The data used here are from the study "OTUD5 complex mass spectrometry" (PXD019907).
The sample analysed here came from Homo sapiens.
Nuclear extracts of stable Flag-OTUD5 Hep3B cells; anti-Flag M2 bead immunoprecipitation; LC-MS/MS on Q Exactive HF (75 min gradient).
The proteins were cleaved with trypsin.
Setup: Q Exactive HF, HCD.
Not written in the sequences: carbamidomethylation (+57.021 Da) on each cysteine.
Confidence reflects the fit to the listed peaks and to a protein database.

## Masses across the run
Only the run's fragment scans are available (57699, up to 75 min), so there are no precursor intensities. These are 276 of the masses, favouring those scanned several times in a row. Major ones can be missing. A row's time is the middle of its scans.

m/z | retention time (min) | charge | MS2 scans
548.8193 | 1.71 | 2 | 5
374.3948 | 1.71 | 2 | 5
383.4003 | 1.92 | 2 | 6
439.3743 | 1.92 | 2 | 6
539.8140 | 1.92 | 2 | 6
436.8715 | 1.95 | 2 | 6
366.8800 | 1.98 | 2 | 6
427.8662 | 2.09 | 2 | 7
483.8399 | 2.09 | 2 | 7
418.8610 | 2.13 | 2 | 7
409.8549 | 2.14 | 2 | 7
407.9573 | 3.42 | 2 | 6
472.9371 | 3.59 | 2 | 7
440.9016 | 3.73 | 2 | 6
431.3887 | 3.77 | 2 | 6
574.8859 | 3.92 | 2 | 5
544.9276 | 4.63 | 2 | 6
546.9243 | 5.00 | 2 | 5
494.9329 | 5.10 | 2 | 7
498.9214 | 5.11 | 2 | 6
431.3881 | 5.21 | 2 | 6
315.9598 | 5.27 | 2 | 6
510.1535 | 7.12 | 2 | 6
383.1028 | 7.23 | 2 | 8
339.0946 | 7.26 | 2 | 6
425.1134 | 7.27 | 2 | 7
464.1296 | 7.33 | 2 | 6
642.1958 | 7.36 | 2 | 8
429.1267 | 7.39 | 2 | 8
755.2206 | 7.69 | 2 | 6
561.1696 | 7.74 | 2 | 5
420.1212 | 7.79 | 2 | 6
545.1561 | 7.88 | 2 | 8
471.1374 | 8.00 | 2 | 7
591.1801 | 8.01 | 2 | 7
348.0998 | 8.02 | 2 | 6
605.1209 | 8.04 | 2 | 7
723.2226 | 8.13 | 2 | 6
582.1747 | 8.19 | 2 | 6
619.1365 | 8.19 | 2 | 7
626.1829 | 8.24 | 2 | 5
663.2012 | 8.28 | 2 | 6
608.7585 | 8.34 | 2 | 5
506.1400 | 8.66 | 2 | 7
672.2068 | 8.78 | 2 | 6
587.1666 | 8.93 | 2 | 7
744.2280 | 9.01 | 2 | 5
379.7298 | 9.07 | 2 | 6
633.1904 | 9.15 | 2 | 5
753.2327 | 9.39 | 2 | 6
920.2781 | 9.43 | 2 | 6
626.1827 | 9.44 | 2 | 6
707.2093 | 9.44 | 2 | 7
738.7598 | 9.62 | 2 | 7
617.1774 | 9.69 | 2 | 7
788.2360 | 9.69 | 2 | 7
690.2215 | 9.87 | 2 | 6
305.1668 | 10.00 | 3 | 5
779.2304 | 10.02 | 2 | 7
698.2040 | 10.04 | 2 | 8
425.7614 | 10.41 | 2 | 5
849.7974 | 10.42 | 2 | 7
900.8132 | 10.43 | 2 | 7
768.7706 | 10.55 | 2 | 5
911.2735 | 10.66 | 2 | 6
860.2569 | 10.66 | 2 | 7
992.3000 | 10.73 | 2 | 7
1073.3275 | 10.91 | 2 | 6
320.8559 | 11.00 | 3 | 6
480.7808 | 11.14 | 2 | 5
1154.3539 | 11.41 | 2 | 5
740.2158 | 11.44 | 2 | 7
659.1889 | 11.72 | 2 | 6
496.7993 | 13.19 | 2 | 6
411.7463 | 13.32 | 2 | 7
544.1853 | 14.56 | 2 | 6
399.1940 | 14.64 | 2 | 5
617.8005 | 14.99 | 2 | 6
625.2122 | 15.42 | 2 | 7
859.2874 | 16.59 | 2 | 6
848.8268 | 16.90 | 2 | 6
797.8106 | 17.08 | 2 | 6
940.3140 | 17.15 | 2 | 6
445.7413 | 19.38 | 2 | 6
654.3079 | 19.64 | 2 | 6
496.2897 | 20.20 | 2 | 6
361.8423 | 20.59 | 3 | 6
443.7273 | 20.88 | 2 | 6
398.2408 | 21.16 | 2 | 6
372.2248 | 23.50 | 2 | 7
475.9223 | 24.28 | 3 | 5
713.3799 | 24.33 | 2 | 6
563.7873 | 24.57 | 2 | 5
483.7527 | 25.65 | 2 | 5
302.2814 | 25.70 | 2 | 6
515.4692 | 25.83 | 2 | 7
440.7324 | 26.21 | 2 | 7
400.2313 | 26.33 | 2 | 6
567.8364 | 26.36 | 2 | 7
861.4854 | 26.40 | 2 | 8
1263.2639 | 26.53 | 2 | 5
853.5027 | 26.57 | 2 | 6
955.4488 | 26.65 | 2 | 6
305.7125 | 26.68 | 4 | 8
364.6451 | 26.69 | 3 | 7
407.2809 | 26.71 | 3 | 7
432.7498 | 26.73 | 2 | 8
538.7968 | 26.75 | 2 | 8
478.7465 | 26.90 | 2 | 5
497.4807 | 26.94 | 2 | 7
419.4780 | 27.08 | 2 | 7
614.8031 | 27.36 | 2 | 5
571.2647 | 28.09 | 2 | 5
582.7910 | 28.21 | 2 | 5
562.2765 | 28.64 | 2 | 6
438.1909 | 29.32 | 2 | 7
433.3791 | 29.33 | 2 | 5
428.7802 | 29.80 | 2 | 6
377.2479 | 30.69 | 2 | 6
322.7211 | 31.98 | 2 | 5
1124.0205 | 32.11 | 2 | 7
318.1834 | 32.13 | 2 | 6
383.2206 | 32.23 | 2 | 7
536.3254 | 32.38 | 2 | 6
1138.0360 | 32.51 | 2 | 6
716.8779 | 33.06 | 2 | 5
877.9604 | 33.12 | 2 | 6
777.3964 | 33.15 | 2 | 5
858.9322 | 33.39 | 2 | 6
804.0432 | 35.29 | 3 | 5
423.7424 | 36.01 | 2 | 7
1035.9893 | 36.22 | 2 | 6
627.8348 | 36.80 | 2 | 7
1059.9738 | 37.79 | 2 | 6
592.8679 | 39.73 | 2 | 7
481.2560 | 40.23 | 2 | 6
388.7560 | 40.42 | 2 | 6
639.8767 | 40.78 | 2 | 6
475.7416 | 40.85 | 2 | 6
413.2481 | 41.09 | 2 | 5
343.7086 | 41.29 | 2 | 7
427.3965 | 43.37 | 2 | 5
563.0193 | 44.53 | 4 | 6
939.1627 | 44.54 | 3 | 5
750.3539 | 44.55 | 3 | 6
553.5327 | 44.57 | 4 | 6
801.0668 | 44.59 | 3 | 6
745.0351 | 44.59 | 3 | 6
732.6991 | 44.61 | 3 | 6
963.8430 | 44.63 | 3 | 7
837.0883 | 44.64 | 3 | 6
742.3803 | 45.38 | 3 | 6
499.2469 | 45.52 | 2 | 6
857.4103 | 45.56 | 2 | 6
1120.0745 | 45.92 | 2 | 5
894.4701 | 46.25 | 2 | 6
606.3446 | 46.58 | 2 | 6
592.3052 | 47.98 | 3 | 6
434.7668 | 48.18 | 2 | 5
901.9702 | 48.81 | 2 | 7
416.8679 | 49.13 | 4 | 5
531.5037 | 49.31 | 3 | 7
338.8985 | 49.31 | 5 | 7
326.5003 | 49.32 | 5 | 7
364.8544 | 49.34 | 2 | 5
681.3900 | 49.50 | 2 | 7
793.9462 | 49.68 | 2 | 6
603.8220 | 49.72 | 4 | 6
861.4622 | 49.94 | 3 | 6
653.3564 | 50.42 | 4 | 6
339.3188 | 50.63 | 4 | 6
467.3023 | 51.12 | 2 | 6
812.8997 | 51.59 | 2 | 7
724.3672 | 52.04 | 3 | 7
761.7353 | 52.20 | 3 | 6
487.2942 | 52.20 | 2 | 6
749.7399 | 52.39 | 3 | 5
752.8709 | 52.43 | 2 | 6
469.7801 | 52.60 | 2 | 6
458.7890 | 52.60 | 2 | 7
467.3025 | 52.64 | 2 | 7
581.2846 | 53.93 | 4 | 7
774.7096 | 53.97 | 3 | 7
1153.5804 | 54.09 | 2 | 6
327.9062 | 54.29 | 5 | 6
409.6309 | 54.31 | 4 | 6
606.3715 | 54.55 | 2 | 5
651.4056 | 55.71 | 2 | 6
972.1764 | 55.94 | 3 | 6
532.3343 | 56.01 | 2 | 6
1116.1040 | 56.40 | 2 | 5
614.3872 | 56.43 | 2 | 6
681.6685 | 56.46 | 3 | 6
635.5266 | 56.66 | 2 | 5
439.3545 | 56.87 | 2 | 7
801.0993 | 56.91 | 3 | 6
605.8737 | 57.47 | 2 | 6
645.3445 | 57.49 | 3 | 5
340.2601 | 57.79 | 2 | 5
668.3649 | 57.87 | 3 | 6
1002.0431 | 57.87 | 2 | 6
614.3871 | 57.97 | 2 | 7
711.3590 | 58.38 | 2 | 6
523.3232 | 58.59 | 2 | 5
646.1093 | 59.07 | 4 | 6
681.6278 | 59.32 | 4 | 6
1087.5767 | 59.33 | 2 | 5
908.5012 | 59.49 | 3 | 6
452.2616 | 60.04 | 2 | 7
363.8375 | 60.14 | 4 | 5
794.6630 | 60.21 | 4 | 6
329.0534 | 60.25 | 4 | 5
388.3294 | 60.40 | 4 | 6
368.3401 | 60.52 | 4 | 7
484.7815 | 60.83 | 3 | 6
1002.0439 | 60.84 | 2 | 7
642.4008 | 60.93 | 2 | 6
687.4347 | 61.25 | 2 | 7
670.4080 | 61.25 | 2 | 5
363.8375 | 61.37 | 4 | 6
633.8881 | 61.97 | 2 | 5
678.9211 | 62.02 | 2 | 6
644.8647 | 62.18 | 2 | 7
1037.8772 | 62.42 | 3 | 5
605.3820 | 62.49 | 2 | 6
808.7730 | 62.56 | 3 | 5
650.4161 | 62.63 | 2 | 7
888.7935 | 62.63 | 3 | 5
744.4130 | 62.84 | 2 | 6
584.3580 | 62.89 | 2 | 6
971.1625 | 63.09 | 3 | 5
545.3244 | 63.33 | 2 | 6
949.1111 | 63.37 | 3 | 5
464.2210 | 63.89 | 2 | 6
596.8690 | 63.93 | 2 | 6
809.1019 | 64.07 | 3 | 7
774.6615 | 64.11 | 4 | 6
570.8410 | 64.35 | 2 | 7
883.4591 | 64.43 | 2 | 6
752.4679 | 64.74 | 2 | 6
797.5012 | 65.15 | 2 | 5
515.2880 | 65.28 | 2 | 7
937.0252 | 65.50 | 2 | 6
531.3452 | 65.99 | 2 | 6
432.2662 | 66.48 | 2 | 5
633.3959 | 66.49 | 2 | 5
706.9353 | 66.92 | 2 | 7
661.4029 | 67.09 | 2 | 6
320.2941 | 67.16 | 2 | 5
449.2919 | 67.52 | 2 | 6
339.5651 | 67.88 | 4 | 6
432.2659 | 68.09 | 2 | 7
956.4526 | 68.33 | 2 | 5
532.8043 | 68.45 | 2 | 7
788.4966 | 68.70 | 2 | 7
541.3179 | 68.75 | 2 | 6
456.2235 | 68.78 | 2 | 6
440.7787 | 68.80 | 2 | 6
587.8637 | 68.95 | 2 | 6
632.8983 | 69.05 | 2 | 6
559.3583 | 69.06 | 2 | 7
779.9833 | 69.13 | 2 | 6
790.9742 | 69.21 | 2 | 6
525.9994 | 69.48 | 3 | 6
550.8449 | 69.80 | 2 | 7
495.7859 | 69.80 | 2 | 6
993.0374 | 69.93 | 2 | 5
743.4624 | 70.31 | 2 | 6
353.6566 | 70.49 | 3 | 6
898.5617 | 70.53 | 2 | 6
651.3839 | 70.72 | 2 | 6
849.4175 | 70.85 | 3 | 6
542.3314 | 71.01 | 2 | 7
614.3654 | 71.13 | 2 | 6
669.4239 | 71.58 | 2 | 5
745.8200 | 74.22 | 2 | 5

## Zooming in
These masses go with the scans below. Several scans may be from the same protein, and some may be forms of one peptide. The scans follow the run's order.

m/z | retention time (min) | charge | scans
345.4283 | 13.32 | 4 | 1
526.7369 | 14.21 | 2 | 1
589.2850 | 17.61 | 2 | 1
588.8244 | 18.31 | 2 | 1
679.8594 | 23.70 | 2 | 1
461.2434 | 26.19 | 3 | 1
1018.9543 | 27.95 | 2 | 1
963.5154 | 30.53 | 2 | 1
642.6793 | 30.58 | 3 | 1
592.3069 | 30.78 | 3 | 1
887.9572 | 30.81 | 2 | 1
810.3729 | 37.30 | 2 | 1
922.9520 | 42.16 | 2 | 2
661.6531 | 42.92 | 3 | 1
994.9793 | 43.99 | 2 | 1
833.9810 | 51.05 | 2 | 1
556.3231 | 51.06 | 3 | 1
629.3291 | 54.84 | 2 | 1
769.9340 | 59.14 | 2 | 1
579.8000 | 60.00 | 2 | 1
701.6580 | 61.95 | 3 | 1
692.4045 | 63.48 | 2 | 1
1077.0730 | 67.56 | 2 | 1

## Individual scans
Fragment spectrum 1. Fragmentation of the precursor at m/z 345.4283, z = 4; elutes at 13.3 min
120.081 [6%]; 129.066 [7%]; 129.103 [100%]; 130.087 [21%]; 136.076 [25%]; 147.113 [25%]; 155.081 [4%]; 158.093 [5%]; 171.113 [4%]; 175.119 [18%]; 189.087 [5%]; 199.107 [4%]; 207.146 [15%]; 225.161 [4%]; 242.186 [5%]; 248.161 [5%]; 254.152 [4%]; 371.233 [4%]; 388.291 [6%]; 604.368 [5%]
What each peak is: y1-H2O+ = 129.103 | y1-NH3+ = 130.087 | y1+ = 147.113 | b2-NH3+ = 225.161 | b2+ = 242.186 | b3+ = 371.233 | y3+ = 388.291 | y5+ = 604.368
Peptide: KLEDECSELKK
Match confidence: very strong
Lower-ranked matches: none

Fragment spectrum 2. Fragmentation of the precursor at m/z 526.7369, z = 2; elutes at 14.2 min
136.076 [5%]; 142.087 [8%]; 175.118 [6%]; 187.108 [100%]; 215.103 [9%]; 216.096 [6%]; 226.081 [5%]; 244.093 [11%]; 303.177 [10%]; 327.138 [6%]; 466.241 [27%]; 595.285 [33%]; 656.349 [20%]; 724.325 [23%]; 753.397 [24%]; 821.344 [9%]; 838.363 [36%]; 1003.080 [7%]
What each peak is: imm Y = 136.076 | y1+ = 175.118 | a2+ = 187.108 | b2+ = 215.103 | int NE-CO = 216.096 | int NE-H2O = 226.081 | int NE = 244.093 | y3+ = 303.177 | y4+ = 466.241 | y5+ = 595.285 | y6+ = 724.325 | y7-NH3+ = 821.344 | y7+ = 838.363
Peptide: DVNEEYGAR
Match confidence: very strong
Lower-ranked matches: none

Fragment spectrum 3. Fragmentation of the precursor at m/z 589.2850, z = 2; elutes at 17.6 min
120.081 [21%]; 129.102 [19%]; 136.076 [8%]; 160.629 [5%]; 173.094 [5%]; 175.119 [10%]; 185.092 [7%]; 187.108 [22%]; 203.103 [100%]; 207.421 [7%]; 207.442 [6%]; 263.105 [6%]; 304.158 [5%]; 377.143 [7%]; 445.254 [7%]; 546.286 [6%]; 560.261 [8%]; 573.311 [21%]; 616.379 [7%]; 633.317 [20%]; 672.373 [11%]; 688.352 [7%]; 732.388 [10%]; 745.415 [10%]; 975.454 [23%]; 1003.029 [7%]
What each peak is: imm F = 120.081 | y1+ = 175.119 | b2+ = 263.105 | b3+ = 377.143 | y5+ = 445.254 | y6+ = 573.311 | y7+ = 672.373
Peptide: FDNEVQAGAAR
Match confidence: very strong
Lower-ranked matches: none

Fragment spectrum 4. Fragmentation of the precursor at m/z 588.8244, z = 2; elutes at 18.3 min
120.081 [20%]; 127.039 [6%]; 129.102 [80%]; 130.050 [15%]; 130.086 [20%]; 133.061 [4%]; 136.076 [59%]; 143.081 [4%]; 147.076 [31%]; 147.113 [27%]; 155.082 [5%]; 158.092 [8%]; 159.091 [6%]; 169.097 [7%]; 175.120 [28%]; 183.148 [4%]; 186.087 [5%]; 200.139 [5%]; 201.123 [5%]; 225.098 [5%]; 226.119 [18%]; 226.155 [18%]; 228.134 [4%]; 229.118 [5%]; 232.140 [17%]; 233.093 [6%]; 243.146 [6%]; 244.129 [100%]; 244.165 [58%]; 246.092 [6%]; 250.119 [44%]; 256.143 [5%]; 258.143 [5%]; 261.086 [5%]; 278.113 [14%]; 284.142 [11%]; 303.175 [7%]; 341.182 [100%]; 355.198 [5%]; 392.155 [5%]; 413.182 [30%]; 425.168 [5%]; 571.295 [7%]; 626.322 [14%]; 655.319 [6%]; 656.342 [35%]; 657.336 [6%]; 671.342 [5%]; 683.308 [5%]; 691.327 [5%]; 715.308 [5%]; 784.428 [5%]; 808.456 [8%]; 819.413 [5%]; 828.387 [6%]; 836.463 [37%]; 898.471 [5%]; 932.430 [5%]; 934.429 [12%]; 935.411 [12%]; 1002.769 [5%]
What each peak is: y1-NH3+ = 130.050 | y1+ = 147.076 | y2-H2O+ = 226.119 | b2+ = 226.155 | y2+ = 244.129 | y3+ = 341.182 | b6+ = 626.322 | b8+ = 836.463
Peptide: KPTQGNPLPPQ
Match confidence: very strong
Lower-ranked matches: none

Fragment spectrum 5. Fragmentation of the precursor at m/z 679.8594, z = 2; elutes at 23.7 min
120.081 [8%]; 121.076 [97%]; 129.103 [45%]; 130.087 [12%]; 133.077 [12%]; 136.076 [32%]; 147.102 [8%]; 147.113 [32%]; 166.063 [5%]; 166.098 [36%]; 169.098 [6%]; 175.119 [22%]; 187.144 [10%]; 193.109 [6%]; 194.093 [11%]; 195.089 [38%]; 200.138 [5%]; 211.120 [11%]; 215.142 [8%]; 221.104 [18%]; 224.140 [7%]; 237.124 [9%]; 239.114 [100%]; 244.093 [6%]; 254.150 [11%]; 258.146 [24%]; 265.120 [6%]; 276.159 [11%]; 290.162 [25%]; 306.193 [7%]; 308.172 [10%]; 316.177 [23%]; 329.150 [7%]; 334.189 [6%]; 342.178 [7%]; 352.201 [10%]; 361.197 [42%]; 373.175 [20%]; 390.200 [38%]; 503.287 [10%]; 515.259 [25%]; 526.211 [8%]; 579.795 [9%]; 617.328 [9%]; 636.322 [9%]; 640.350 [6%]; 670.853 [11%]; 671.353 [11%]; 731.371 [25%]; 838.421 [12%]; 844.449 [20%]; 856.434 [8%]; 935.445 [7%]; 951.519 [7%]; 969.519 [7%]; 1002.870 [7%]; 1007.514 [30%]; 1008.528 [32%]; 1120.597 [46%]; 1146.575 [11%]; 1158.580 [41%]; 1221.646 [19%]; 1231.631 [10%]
What each peak is: y1-H2O+ = 129.103 | y1-NH3+ = 130.087 | imm Y = 136.076 | y1+ = 147.113 | int TI-CO = 187.144 | a2+ = 211.120 | int TI = 215.142 | b2-H2O+ = 221.104 | b2+ = 239.114 | int NE = 244.093 | y2-H2O+ = 258.146 | y2+ = 276.159 | b3-H2O+ = 334.189 | int INN = 342.178 | b3+ = 352.201 | y3-NH3+ = 373.175 | y3+ = 390.200 | y4+ = 503.287 | b4+ = 515.259 | y5+ = 617.328 | p-H2O++ = 670.853 | p-NH3++ = 671.353 | y6+ = 731.371 | b7-H2O+ = 838.421 | y7+ = 844.449 | b7+ = 856.434 | b8-H2O+ = 951.519 | b8+ = 969.519 | y8+ = 1007.514 | y9+ = 1120.597 | y10+ = 1221.646
Peptide: HTIYINNLNEK
Match confidence: very strong
Lower-ranked matches: none

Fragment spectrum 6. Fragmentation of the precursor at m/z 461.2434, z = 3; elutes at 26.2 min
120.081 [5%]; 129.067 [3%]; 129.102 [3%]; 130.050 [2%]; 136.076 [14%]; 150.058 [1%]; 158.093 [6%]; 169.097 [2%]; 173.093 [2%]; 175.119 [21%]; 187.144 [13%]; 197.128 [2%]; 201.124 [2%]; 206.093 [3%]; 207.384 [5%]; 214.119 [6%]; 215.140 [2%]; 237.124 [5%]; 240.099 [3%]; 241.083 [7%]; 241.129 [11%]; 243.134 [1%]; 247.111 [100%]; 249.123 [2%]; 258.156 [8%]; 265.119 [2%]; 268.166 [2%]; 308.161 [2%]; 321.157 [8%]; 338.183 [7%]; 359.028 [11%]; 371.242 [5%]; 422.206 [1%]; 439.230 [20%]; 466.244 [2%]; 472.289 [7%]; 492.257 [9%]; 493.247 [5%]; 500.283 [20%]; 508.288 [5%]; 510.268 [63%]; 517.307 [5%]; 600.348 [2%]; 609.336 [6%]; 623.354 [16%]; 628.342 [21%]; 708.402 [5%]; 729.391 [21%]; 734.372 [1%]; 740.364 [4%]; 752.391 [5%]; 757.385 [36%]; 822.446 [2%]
What each peak is: imm Y = 136.076 | y1-NH3+ = 158.093 | y1+ = 175.119 | b2+ = 197.128 | y2-NH3+ = 321.157 | y2+ = 338.183 | y4-H2O+ = 492.257 | y4+ = 510.268 | y5+ = 609.336 | y6+ = 708.402
Peptide: PVYNAEVVTAYR
Match confidence: strong
Lower-ranked matches: PVYNAEVVATYR [very weak]

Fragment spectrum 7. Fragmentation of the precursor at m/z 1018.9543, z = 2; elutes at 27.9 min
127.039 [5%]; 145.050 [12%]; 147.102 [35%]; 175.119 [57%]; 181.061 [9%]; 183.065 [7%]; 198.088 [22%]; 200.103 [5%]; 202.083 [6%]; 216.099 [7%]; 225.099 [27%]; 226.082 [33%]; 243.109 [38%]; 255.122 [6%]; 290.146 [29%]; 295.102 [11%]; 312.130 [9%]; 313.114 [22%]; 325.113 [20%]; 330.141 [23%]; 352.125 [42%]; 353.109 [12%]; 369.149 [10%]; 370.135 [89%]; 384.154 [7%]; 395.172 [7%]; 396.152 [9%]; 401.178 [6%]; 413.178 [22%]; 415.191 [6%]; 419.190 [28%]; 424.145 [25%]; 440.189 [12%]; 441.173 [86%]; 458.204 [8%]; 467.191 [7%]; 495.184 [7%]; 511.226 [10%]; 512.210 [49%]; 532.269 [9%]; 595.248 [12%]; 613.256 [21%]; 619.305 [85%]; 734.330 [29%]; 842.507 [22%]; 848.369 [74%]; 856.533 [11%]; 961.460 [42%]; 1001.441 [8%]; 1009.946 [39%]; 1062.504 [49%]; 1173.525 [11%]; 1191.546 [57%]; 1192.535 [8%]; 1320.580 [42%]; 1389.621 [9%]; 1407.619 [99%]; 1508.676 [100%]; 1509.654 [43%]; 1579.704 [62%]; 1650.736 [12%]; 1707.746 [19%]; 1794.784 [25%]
What each peak is: y1+ = 175.119 | int SGA-H2O = 198.088 | int GAA = 200.103 | int NS = 202.083 | int SGA = 216.099 | b2-H2O+ = 225.099 | b2-NH3+ = 226.082 | b2+ = 243.109 | y2+ = 290.146 | b3-H2O+ = 312.130 | b3-NH3+ = 313.114 | b3+ = 330.141 | b4-H2O+ = 369.149 | b4-NH3+ = 370.135 | y3-H2O+ = 401.178 | y3+ = 419.190 | b5-H2O+ = 440.189 | b5-NH3+ = 441.173 | b5+ = 458.204 | b6-H2O+ = 511.226 | b6-NH3+ = 512.210 | y4+ = 532.269 | b7-NH3+ = 613.256 | y5+ = 619.305 | y6+ = 734.330 | y7+ = 848.369 | y8+ = 961.460 | p-H2O++ = 1009.946 | y9+ = 1062.504 | y10-H2O+ = 1173.525 | y10+ = 1191.546 | y11+ = 1320.580 | y12-H2O+ = 1389.621 | y12+ = 1407.619 | y13+ = 1508.676 | y14+ = 1579.704 | y15+ = 1650.736 | y16+ = 1707.746 | y17+ = 1794.784
Peptide: QNSGAATSEETLNDSLEDR
Match confidence: very strong
Lower-ranked matches: none

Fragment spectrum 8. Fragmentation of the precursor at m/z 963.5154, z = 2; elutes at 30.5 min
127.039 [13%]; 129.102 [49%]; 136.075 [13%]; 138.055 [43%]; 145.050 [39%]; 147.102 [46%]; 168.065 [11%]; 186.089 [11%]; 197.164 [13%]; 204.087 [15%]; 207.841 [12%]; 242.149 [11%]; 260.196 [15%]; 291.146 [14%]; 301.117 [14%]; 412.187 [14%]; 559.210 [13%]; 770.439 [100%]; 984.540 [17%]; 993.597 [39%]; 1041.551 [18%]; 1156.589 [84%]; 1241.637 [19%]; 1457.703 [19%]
What each peak is: y1-H2O+ = 129.102 | int AN = 186.089 | int LQ = 242.149 | y2+ = 260.196 | y7+ = 770.439 | y9+ = 984.540 | b10+ = 1041.551 | b11+ = 1156.589 | y12+ = 1241.637 | y14+ = 1457.703
Peptide: KVLQSEGEAVDPEANVIK
Match confidence: strong
Lower-ranked matches: none

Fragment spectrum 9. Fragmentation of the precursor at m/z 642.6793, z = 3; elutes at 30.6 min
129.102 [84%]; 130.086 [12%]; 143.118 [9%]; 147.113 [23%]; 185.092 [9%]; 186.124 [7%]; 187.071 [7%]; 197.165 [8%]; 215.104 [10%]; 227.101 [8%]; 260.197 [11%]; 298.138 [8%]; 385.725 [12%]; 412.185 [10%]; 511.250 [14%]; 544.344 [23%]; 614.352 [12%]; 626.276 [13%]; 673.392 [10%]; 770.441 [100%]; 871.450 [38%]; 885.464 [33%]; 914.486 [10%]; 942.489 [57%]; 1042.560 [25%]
What each peak is: y1-H2O+ = 129.102 | y1-NH3+ = 130.086 | y1+ = 147.113 | int EG = 187.071 | int VD = 215.104 | int PE = 227.101 | y2+ = 260.197 | int PEA = 298.138 | y7++ = 385.725 | int PEAN = 412.185 | int PEANV = 511.250 | y5+ = 544.344 | y6+ = 673.392 | y7+ = 770.441 | b8+ = 871.450 | y8+ = 885.464 | b9+ = 942.489
Peptide: KVLQSEGEAVDPEANVIK
Match confidence: strong
Lower-ranked matches: none

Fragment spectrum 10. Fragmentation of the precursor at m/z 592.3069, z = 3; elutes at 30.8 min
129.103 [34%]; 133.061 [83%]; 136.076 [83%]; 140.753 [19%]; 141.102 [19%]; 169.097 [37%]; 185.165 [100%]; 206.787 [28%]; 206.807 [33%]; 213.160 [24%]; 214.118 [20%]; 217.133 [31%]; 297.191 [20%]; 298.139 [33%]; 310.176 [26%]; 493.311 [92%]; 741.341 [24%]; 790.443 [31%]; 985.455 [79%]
What each peak is: y1-H2O+ = 129.103 | imm Y = 136.076 | int PA-CO = 141.102 | int PA = 169.097 | b3+ = 297.191 | int PAE = 298.139 | y2+ = 310.176 | b5+ = 493.311 | y6+ = 741.341 | b8+ = 790.443 | y8+ = 985.455
Peptide: KPAPVPAEPFDNTTYK
Match confidence: strong
Lower-ranked matches: none

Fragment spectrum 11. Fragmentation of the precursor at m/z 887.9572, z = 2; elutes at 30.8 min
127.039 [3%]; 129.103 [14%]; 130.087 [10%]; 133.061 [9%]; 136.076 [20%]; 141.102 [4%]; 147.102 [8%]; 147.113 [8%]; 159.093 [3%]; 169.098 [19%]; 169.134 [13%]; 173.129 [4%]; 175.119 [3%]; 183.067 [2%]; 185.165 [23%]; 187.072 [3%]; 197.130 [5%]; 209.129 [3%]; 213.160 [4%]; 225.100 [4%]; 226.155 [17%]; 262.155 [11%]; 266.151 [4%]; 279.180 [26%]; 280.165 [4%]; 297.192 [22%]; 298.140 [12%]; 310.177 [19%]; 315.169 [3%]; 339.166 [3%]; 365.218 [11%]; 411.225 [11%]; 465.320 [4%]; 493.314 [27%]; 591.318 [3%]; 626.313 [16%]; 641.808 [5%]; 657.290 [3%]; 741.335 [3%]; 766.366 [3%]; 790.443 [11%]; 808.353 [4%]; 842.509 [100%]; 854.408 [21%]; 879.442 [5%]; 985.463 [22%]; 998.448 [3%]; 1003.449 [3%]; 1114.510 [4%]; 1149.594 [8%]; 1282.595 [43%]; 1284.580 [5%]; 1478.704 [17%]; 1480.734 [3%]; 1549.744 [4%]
Same neutral mass as scan 10, at another charge and at about the same time. Shared peaks include scan 10's b3+, b5+, b8+, y2+, y6+ and y8+.
What each peak is: y1-H2O+ = 129.103 | y1-NH3+ = 130.087 | imm Y = 136.076 | int PA-CO = 141.102 | y1+ = 147.113 | int PA = 169.098 | int PV-CO = 169.134 | int PV = 197.130 | b2-NH3+ = 209.129 | b2+ = 226.155 | int PAP = 266.151 | b3-H2O+ = 279.180 | b3-NH3+ = 280.165 | b3+ = 297.192 | int PAE = 298.140 | y2+ = 310.177 | int PAPV = 365.218 | y3+ = 411.225 | a5+ = 465.320 | b5+ = 493.314 | int PVPAEP = 591.318 | y5+ = 626.313 | y11++ = 641.808 | int PAEPFD = 657.290 | y6+ = 741.335 | b8+ = 790.443 | p-NH3++ = 879.442 | y8+ = 985.463 | y9+ = 1114.510 | b11+ = 1149.594 | y11+ = 1282.595 | y13+ = 1478.704 | y14+ = 1549.744
Peptide: KPAPVPAEPFDNTTYK
Match confidence: very strong
Lower-ranked matches: none

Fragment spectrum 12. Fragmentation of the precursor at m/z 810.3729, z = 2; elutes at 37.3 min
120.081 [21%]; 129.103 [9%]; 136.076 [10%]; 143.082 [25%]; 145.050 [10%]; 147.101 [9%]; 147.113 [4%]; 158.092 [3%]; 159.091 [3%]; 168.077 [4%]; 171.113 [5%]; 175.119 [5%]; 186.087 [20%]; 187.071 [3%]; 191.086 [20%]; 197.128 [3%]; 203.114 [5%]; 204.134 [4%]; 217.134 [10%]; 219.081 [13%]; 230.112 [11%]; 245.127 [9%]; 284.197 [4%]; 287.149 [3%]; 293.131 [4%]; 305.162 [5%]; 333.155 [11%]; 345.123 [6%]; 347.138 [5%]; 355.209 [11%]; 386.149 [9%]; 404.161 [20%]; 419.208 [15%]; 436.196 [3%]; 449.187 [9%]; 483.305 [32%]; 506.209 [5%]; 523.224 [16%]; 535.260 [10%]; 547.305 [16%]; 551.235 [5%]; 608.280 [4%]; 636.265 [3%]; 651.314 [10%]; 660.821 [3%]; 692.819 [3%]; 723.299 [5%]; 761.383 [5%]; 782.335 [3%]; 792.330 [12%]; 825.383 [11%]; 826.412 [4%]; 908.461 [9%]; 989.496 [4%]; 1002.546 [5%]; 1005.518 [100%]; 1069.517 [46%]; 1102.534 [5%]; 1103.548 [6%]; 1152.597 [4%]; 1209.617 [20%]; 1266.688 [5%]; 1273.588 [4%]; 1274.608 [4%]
What each peak is: imm F = 120.081 | imm Y = 136.076 | y1-NH3+ = 158.092 | y1+ = 175.119 | a2+ = 191.086 | b2+ = 219.081 | int QGF = 333.155 | b3+ = 347.138 | y3-CH4SO+ = 355.209 | b4-H2O+ = 386.149 | b4+ = 404.161 | y3+ = 419.208 | y4-CH4SO+ = 483.305 | int PFYD = 523.224 | y8++ = 535.260 | y4+ = 547.305 | b5+ = 551.235 | int PFYDK = 651.314 | y11-NH3++ = 692.819 | y6+ = 825.383 | y7-CH4SO+ = 908.461 | y8-CH4SO+ = 1005.518 | y8+ = 1069.517 | y10+ = 1273.588
Peptide: SMQGFPFYDKPM[Oxidation]R
Match confidence: very strong
Lower-ranked matches: none

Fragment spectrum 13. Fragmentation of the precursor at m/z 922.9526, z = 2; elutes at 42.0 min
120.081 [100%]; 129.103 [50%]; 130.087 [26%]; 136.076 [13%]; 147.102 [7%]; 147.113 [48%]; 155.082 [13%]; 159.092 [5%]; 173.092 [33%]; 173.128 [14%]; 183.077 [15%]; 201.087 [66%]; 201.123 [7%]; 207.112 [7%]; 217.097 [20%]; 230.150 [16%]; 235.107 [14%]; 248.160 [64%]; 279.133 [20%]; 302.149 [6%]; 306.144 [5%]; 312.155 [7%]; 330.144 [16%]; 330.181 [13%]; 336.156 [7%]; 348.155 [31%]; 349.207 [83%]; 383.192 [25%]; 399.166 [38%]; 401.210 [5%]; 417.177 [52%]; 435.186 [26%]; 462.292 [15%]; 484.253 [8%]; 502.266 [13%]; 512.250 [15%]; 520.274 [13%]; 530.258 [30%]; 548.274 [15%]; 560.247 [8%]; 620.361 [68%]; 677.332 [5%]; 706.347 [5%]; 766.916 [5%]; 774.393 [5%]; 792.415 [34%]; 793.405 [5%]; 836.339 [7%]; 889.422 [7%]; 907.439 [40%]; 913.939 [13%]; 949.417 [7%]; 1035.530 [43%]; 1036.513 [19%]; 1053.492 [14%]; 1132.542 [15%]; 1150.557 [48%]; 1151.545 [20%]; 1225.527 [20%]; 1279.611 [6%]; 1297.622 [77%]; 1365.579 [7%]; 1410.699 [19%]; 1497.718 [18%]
What each peak is: imm F = 120.081 | y1-H2O+ = 129.103 | y1-NH3+ = 130.087 | y1+ = 147.113 | a2+ = 173.092 | int SL-CO = 173.128 | b2-H2O+ = 183.077 | b2+ = 201.087 | int SL = 201.123 | int FS-CO = 207.112 | int FS-H2O = 217.097 | y2-H2O+ = 230.150 | int FS = 235.107 | y2+ = 248.160 | int AFS = 306.144 | b3-H2O+ = 330.144 | b3+ = 348.155 | y3+ = 349.207 | b4-H2O+ = 417.177 | b4+ = 435.186 | y4+ = 462.292 | a5+ = 520.274 | b5-H2O+ = 530.258 | b5+ = 548.274 | y6+ = 620.361 | b6-H2O+ = 677.332 | y8-H2O+ = 774.393 | y8+ = 792.415 | y9-H2O+ = 889.422 | y9+ = 907.439 | p-H2O++ = 913.939 | y10+ = 1035.530 | b9+ = 1053.492 | y11-H2O+ = 1132.542 | y11+ = 1150.557 | b11+ = 1225.527 | y12-H2O+ = 1279.611 | y12+ = 1297.622 | b13-H2O+ = 1365.579 | y13+ = 1410.699 | y14+ = 1497.718
Peptide: EAFSLFDKDGDGTITTK
Match confidence: very strong
Lower-ranked matches: none

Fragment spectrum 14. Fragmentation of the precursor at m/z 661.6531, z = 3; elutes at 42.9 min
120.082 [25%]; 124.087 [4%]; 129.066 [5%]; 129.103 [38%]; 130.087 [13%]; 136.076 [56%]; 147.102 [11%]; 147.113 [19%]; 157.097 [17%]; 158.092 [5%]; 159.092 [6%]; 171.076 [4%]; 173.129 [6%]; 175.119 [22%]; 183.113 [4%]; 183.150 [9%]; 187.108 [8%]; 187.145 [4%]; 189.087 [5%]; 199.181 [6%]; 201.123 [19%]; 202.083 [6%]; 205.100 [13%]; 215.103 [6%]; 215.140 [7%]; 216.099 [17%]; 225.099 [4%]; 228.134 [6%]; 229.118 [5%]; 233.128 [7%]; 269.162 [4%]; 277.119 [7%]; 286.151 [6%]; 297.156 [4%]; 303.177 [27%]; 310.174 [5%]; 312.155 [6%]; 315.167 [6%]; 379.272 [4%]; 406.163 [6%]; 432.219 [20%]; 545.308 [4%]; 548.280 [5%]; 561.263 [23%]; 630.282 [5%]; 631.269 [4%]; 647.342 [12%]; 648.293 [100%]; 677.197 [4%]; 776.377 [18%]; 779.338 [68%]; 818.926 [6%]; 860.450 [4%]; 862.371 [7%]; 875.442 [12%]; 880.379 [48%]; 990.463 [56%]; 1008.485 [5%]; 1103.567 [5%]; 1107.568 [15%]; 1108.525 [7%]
What each peak is: imm F = 120.082 | y1-NH3+ = 158.092 | y1+ = 175.119 | int VD-CO = 187.108 | int IT-CO = 187.145 | int EV-CO = 201.123 | int VD = 215.103 | int IT = 215.140 | int EV = 229.118 | int EF = 277.119 | y2-NH3+ = 286.151 | y2+ = 303.177 | b5-H2O++ = 315.167 | int EFE = 406.163 | y3+ = 432.219 | y4+ = 561.263 | y5-H2O+ = 630.282 | y5-NH3+ = 631.269 | b5+ = 647.342 | y5+ = 648.293 | b6+ = 776.377 | y6+ = 779.338 | y7-H2O+ = 862.371 | b7+ = 875.442 | y7+ = 880.379 | b8+ = 990.463 | b9+ = 1103.567
Peptide: KIEFEEVDITMSEEQR
Match confidence: very strong
Lower-ranked matches: none

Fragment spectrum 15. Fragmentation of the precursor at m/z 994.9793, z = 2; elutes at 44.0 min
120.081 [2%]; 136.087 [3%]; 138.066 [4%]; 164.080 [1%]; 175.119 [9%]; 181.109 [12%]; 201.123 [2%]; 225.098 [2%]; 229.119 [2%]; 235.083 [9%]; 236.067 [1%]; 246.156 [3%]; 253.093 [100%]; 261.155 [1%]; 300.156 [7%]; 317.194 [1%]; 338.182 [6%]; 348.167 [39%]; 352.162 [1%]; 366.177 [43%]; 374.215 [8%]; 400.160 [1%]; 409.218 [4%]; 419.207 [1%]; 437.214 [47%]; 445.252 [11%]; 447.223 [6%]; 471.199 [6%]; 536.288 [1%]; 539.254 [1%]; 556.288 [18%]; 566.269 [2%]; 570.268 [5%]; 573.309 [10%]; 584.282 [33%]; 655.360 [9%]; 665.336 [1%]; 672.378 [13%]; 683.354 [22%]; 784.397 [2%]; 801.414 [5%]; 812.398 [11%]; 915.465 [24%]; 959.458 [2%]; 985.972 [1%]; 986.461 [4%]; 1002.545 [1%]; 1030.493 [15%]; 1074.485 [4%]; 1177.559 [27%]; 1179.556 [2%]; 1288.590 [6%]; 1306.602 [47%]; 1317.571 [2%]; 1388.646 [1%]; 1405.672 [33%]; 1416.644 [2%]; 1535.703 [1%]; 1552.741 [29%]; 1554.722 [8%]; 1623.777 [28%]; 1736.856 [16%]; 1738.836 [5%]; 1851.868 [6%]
Against scan 3, this peptide measures about 811.39 Da heavier. The peaks in common include scan 3's y1+, y5+, y6+ and y7+. Shifted by that mass: scan 3's b2+ to 1074.485 (b9+ here).
What each peak is: imm F = 120.081 | y1+ = 175.119 | int DI-CO = 201.123 | a2+ = 225.098 | int DI = 229.119 | b2-H2O+ = 235.083 | y2+ = 246.156 | b2+ = 253.093 | int DIA = 300.156 | y3+ = 317.194 | a3+ = 338.182 | b3-H2O+ = 348.167 | b3+ = 366.177 | y4+ = 374.215 | a4+ = 409.218 | b4-H2O+ = 419.207 | b4+ = 437.214 | y5+ = 445.252 | int DIAF = 447.223 | y6-NH3+ = 556.288 | b5-H2O+ = 566.269 | y6+ = 573.309 | b5+ = 584.282 | a6+ = 655.360 | b6-H2O+ = 665.336 | y7+ = 672.378 | b6+ = 683.354 | y8-NH3+ = 784.397 | y8+ = 801.414 | b7+ = 812.398 | y9+ = 915.465 | b8+ = 959.458 | p-H2O++ = 985.972 | p-NH3++ = 986.461 | y10+ = 1030.493 | b9+ = 1074.485 | y11+ = 1177.559 | y12-H2O+ = 1288.590 | y12+ = 1306.602 | b11+ = 1317.571 | y13-NH3+ = 1388.646 | y13+ = 1405.672 | b12+ = 1416.644 | y14-NH3+ = 1535.703 | y14+ = 1552.741 | y15+ = 1623.777 | y16+ = 1736.856
Peptide: HDIAFVEFDNEVQAGAAR
Match confidence: very strong
Lower-ranked matches: none

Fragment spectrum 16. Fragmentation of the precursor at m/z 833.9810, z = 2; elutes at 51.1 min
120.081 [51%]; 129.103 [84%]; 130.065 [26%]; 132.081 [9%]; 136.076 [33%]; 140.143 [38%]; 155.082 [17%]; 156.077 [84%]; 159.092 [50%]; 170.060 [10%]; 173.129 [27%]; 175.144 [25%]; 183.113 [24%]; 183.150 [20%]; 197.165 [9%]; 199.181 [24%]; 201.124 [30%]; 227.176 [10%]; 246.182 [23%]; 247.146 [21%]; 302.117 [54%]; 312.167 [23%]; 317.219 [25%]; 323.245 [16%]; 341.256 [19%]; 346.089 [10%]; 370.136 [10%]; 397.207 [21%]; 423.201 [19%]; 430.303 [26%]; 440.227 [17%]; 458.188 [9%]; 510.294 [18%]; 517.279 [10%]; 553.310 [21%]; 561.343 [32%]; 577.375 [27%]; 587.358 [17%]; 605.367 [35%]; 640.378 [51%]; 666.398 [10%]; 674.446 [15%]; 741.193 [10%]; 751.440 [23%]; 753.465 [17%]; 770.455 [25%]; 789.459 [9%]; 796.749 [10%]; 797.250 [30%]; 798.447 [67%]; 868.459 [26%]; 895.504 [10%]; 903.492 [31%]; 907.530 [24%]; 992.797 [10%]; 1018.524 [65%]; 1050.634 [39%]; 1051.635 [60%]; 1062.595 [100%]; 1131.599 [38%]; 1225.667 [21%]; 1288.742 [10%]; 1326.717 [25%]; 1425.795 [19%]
What each peak is: imm Y = 136.076 | y1+ = 156.077 | y3+ = 312.167 | b3-H2O+ = 323.245 | b3+ = 341.256 | int PGEL = 397.207 | y4-NH3+ = 423.201 | y4+ = 440.227 | int PGELL = 510.294 | y5+ = 553.310 | a5+ = 577.375 | b5-H2O+ = 587.358 | b5+ = 605.367 | y6+ = 666.398 | y10+ = 1062.595 | y11+ = 1225.667 | y12+ = 1326.717 | y13+ = 1425.795
Peptide: KIVTYPGELLLQGVH
Match confidence: very strong
Lower-ranked matches: none

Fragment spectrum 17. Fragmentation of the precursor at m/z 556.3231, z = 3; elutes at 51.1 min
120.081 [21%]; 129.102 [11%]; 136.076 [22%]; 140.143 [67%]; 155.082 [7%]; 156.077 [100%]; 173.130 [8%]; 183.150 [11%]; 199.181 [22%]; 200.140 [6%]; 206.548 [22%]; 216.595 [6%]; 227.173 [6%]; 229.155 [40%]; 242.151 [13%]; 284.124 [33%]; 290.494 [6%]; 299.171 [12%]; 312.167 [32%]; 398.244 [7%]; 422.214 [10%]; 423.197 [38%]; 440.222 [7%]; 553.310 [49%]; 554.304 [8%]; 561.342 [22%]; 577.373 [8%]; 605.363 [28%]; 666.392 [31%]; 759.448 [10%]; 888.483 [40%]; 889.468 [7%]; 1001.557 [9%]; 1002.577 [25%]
The same neutral mass as scan 16, at another charge and at about the same time. Shared peaks include that scan's b5+, y1+, y3+, y4+, y5+ and y6+.
What each peak is: imm Y = 136.076 | int PG = 155.082 | y1+ = 156.077 | int LL-CO = 199.181 | int LL = 227.173 | int LQ = 242.151 | int PGE = 284.124 | int LQG = 299.171 | y3+ = 312.167 | y4-H2O+ = 422.214 | y4-NH3+ = 423.197 | y4+ = 440.222 | y5+ = 553.310 | a5+ = 577.373 | b5+ = 605.363 | y6+ = 666.392 | b7+ = 759.448 | b8+ = 888.483 | b9+ = 1001.557
Peptide: KIVTYPGELLLQGVH
Match confidence: very strong
Lower-ranked matches: none

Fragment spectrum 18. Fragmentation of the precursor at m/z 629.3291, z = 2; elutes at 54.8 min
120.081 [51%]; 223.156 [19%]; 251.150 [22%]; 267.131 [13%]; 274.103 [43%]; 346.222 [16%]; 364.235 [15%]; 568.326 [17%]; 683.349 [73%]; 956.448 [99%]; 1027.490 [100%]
What each peak is: imm F = 120.081 | a2+ = 223.156 | b2+ = 251.150 | int DTG = 274.103 | b3-H2O+ = 346.222 | b3+ = 364.235 | b5+ = 568.326 | b6+ = 683.349 | b9+ = 956.448 | b10+ = 1027.490
Peptide: HILGFDTGDAVL
Match confidence: very strong
Lower-ranked matches: none

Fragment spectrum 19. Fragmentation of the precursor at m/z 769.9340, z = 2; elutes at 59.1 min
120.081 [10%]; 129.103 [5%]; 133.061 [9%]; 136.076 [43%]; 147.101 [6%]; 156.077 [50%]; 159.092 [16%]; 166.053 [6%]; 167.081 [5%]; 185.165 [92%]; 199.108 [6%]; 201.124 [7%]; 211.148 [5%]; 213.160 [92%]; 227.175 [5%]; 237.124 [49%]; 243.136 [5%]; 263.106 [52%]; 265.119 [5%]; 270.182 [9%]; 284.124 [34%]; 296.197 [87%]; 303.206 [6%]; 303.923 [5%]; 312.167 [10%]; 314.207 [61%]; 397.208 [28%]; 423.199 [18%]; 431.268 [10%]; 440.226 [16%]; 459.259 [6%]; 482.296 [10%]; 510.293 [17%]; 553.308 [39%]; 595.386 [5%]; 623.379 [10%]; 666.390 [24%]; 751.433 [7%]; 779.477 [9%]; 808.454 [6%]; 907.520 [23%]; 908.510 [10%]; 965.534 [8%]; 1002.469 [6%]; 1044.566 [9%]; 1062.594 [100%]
Against scan 16, this peptide measures about 128.09 Da lighter. Recurring here: that scan's y1+, y3+, y4+, y5+, y6+ and y10+. Shifted by that mass: that scan's b3+ to 213.160 (b2+ here).
What each peak is: imm Y = 136.076 | y1+ = 156.077 | a2+ = 185.165 | int VT = 201.124 | b2+ = 213.160 | int LL = 227.175 | int TY-CO = 237.124 | int EL = 243.136 | int TY = 265.119 | int PGE = 284.124 | b3-H2O+ = 296.197 | y3+ = 312.167 | b3+ = 314.207 | int PGEL = 397.208 | y4-NH3+ = 423.199 | y4+ = 440.226 | b4-H2O+ = 459.259 | int PGELL = 510.293 | y5+ = 553.308 | int PGELLL = 623.379 | y6+ = 666.390 | y7+ = 779.477 | y8+ = 908.510 | y9+ = 965.534 | y10+ = 1062.594
Peptide: IVTYPGELLLQGVH
Match confidence: very strong
Lower-ranked matches: none

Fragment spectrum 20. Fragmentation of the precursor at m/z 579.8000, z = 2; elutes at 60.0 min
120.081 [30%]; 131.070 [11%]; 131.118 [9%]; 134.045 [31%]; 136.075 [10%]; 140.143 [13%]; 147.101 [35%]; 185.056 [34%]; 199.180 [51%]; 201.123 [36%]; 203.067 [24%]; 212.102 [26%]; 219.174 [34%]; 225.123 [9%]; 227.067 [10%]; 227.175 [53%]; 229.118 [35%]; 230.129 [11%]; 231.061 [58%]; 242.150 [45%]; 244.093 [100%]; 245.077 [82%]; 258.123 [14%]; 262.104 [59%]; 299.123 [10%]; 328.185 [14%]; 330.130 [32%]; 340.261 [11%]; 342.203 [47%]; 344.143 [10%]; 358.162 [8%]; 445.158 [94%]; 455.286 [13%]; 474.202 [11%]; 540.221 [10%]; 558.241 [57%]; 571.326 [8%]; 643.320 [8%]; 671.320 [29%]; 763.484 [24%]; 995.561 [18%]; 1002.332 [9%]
What each peak is: y1+ = 134.045 | int II-CO = 199.180 | int DI-CO = 201.123 | a2+ = 203.067 | int II = 227.175 | int DI = 229.118 | b2+ = 231.061 | int LQ = 242.150 | y2-H2O+ = 244.093 | y2-NH3+ = 245.077 | y2+ = 262.104 | int VDI = 328.185 | b3+ = 330.130 | int IIL = 340.261 | int DII = 342.203 | y3-NH3+ = 358.162 | b4+ = 445.158 | int DIIL = 455.286 | b5+ = 558.241 | b6+ = 671.320
Peptide: DDVDIILLQD
Match confidence: very strong
Lower-ranked matches: none

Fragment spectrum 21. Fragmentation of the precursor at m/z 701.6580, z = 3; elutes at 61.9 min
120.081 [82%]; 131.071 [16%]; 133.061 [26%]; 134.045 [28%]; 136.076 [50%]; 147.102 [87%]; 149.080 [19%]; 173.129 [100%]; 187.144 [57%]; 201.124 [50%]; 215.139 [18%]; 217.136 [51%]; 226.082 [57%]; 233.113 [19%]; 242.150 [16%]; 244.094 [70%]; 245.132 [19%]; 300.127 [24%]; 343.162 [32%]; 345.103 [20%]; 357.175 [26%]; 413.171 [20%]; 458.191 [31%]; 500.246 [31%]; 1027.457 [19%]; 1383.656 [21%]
What each peak is: y1+ = 134.045 | a2+ = 173.129 | b2+ = 201.124 | y2+ = 233.113 | int NEV = 343.162 | int LQD = 357.175 | y4-H2O+ = 458.191 | b5+ = 500.246 | b10+ = 1027.457 | b13+ = 1383.656
Peptide: SLGQNPTEAELQDMINEVD
Match confidence: strong
Lower-ranked matches: none

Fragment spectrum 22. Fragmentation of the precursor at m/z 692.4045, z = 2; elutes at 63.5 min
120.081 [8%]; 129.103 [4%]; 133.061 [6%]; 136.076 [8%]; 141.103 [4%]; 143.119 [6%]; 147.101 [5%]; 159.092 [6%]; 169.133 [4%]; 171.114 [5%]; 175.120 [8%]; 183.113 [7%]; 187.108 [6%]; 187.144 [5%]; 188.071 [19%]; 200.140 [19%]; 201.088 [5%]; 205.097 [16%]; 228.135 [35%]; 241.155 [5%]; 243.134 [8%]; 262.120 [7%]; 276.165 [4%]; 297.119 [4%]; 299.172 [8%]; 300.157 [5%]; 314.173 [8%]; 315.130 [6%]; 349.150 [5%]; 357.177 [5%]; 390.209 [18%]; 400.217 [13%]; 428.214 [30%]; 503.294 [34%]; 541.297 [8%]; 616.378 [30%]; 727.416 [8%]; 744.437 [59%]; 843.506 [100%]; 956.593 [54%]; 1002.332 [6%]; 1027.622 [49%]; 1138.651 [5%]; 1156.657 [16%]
What each peak is: int GI-CO = 143.119 | int GI = 171.114 | y1+ = 175.120 | a3+ = 200.140 | int EA = 201.088 | b3+ = 228.135 | int IE = 243.134 | y2+ = 276.165 | int GIE = 300.157 | int IEA = 314.173 | b4+ = 357.177 | y3+ = 390.209 | a5+ = 400.217 | b5+ = 428.214 | y4+ = 503.294 | b6+ = 541.297 | y5+ = 616.378 | y6-NH3+ = 727.416 | y6+ = 744.437 | y7+ = 843.506 | y8+ = 956.593 | y9+ = 1027.622 | y10-H2O+ = 1138.651 | y10+ = 1156.657
Peptide: GGIEAIVQLINTR
Match confidence: very strong
Lower-ranked matches: none

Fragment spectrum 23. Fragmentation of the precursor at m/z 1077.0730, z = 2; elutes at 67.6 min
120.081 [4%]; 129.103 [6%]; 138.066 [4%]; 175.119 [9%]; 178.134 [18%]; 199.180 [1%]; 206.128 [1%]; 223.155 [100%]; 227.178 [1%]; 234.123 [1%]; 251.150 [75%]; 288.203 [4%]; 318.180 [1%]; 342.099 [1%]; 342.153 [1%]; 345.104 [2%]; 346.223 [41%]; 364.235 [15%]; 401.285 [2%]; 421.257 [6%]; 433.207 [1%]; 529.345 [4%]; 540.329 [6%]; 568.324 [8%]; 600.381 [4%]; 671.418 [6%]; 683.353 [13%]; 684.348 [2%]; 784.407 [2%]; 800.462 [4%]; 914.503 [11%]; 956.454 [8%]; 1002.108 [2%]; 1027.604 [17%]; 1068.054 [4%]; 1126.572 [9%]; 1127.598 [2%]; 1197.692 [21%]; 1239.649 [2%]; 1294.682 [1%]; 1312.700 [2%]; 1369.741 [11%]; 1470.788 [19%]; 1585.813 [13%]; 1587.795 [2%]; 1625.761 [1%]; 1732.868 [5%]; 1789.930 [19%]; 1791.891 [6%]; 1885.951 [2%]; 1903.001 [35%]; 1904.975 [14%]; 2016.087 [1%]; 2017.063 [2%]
Relative to scan 18, the neutral mass is about 895.49 Da heavier. The peaks in common include scan 18's b2+, b3+, b5+, b6+ and b9+.
What each peak is: imm F = 120.081 | y1+ = 175.119 | int IL-CO = 199.180 | a2+ = 223.155 | int IL = 227.178 | b2+ = 251.150 | y2+ = 288.203 | int LGF = 318.180 | b3-H2O+ = 346.223 | b3+ = 364.235 | y3+ = 401.285 | b4+ = 421.257 | int LGFD = 433.207 | y4+ = 529.345 | a5+ = 540.329 | b5+ = 568.324 | y5+ = 600.381 | y6+ = 671.418 | b6+ = 683.353 | b7+ = 784.407 | y7+ = 800.462 | y8+ = 914.503 | b9+ = 956.454 | y9+ = 1027.604 | p-H2O++ = 1068.054 | b11+ = 1126.572 | y11+ = 1197.692 | b12+ = 1239.649 | y12+ = 1312.700 | y13+ = 1369.741 | y14+ = 1470.788 | y15+ = 1585.813 | y16+ = 1732.868 | y17+ = 1789.930 | y18-NH3+ = 1885.951 | y18+ = 1903.001 | y19+ = 2016.087
Peptide: HILGFDTGDAVLNEAAQILR
Match confidence: very strong
Lower-ranked matches: none

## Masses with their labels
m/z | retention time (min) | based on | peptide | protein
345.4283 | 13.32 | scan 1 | KLEDECSELKK | MYH1 (or a close relative)
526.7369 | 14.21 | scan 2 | DVNEEYGAR | MGA
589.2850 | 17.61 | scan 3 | FDNEVQAGAAR | SNRPA
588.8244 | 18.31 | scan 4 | KPTQGNPLPPQ | SH3BGRL2
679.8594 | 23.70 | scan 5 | HTIYINNLNEK | SNRPA
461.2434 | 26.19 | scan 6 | PVYNAEVVTAYR | MYH1
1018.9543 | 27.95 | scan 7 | QNSGAATSEETLNDSLEDR | MGA
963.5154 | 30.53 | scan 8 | KVLQSEGEAVDPEANVIK | MGA
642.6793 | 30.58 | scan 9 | KVLQSEGEAVDPEANVIK | MGA
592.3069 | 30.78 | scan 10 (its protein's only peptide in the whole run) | KPAPVPAEPFDNTTYK | NDUFV3 (rests on one peptide)
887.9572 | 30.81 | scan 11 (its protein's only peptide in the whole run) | KPAPVPAEPFDNTTYK | NDUFV3 (rests on one peptide)
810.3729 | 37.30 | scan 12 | SMQGFPFYDKPM[Oxidation]R | SNRPA
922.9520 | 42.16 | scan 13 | EAFSLFDKDGDGTITTK | CALM1
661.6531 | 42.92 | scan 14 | KIEFEEVDITMSEEQR | SH3BGRL2
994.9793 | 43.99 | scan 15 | HDIAFVEFDNEVQAGAAR | SNRPA
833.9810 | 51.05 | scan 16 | KIVTYPGELLLQGVH | ABRACL
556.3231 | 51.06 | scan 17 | KIVTYPGELLLQGVH | ABRACL
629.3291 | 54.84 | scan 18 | HILGFDTGDAVL | RTRAF
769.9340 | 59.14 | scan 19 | IVTYPGELLLQGVH | ABRACL
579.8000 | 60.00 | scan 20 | DDVDIILLQD | ABRACL
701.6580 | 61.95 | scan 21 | SLGQNPTEAELQDMINEVD | CALM1
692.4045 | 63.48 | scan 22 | GGIEAIVQLINTR | PAFAH1B2
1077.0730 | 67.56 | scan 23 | HILGFDTGDAVLNEAAQILR | RTRAF

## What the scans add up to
- Scans 1 and 6: 2 peptides of Myosin-1 (MYH1, P12882). These scans cover residues 133-144 and 946-956 of its 1939 residues. 1 of the peptides could also come from a close relative.
- Scans 2, 7, 8 and 9: 3 peptides of MAX gene-associated protein (MGA, Q8IWI9). These scans cover residues 1992-2028 and 2064-2072 of its 3065 residues.
- Scans 3, 5, 12 and 15: 4 peptides of U1 small nuclear ribonucleoprotein A (SNRPA, P09012). These scans cover residues 10-20, 71-83 and 244-261 of its 282 residues.
- Scans 4 and 14: 2 peptides of SH3 domain-binding glutamic acid-rich-like protein 2 (SH3BGRL2, Q9UJC5). These scans cover residues 31-46 and 58-68 of its 107 residues.
- Scans 13 and 21: 2 peptides of Calmodulin-1 (CALM1, P0DP23). These scans cover residues 15-31 and 39-57 of its 149 residues.
- Scans 16, 17, 19 and 20: 3 peptides of Costars family protein ABRACL (ABRACL, Q9P1F3). These scans cover residues 57-81 of its 81 residues.
- Scans 18 and 23: 2 peptides of RNA transcription, translation and transport factor protein (RTRAF, Q9Y224). These scans cover residues 186-205 of its 244 residues.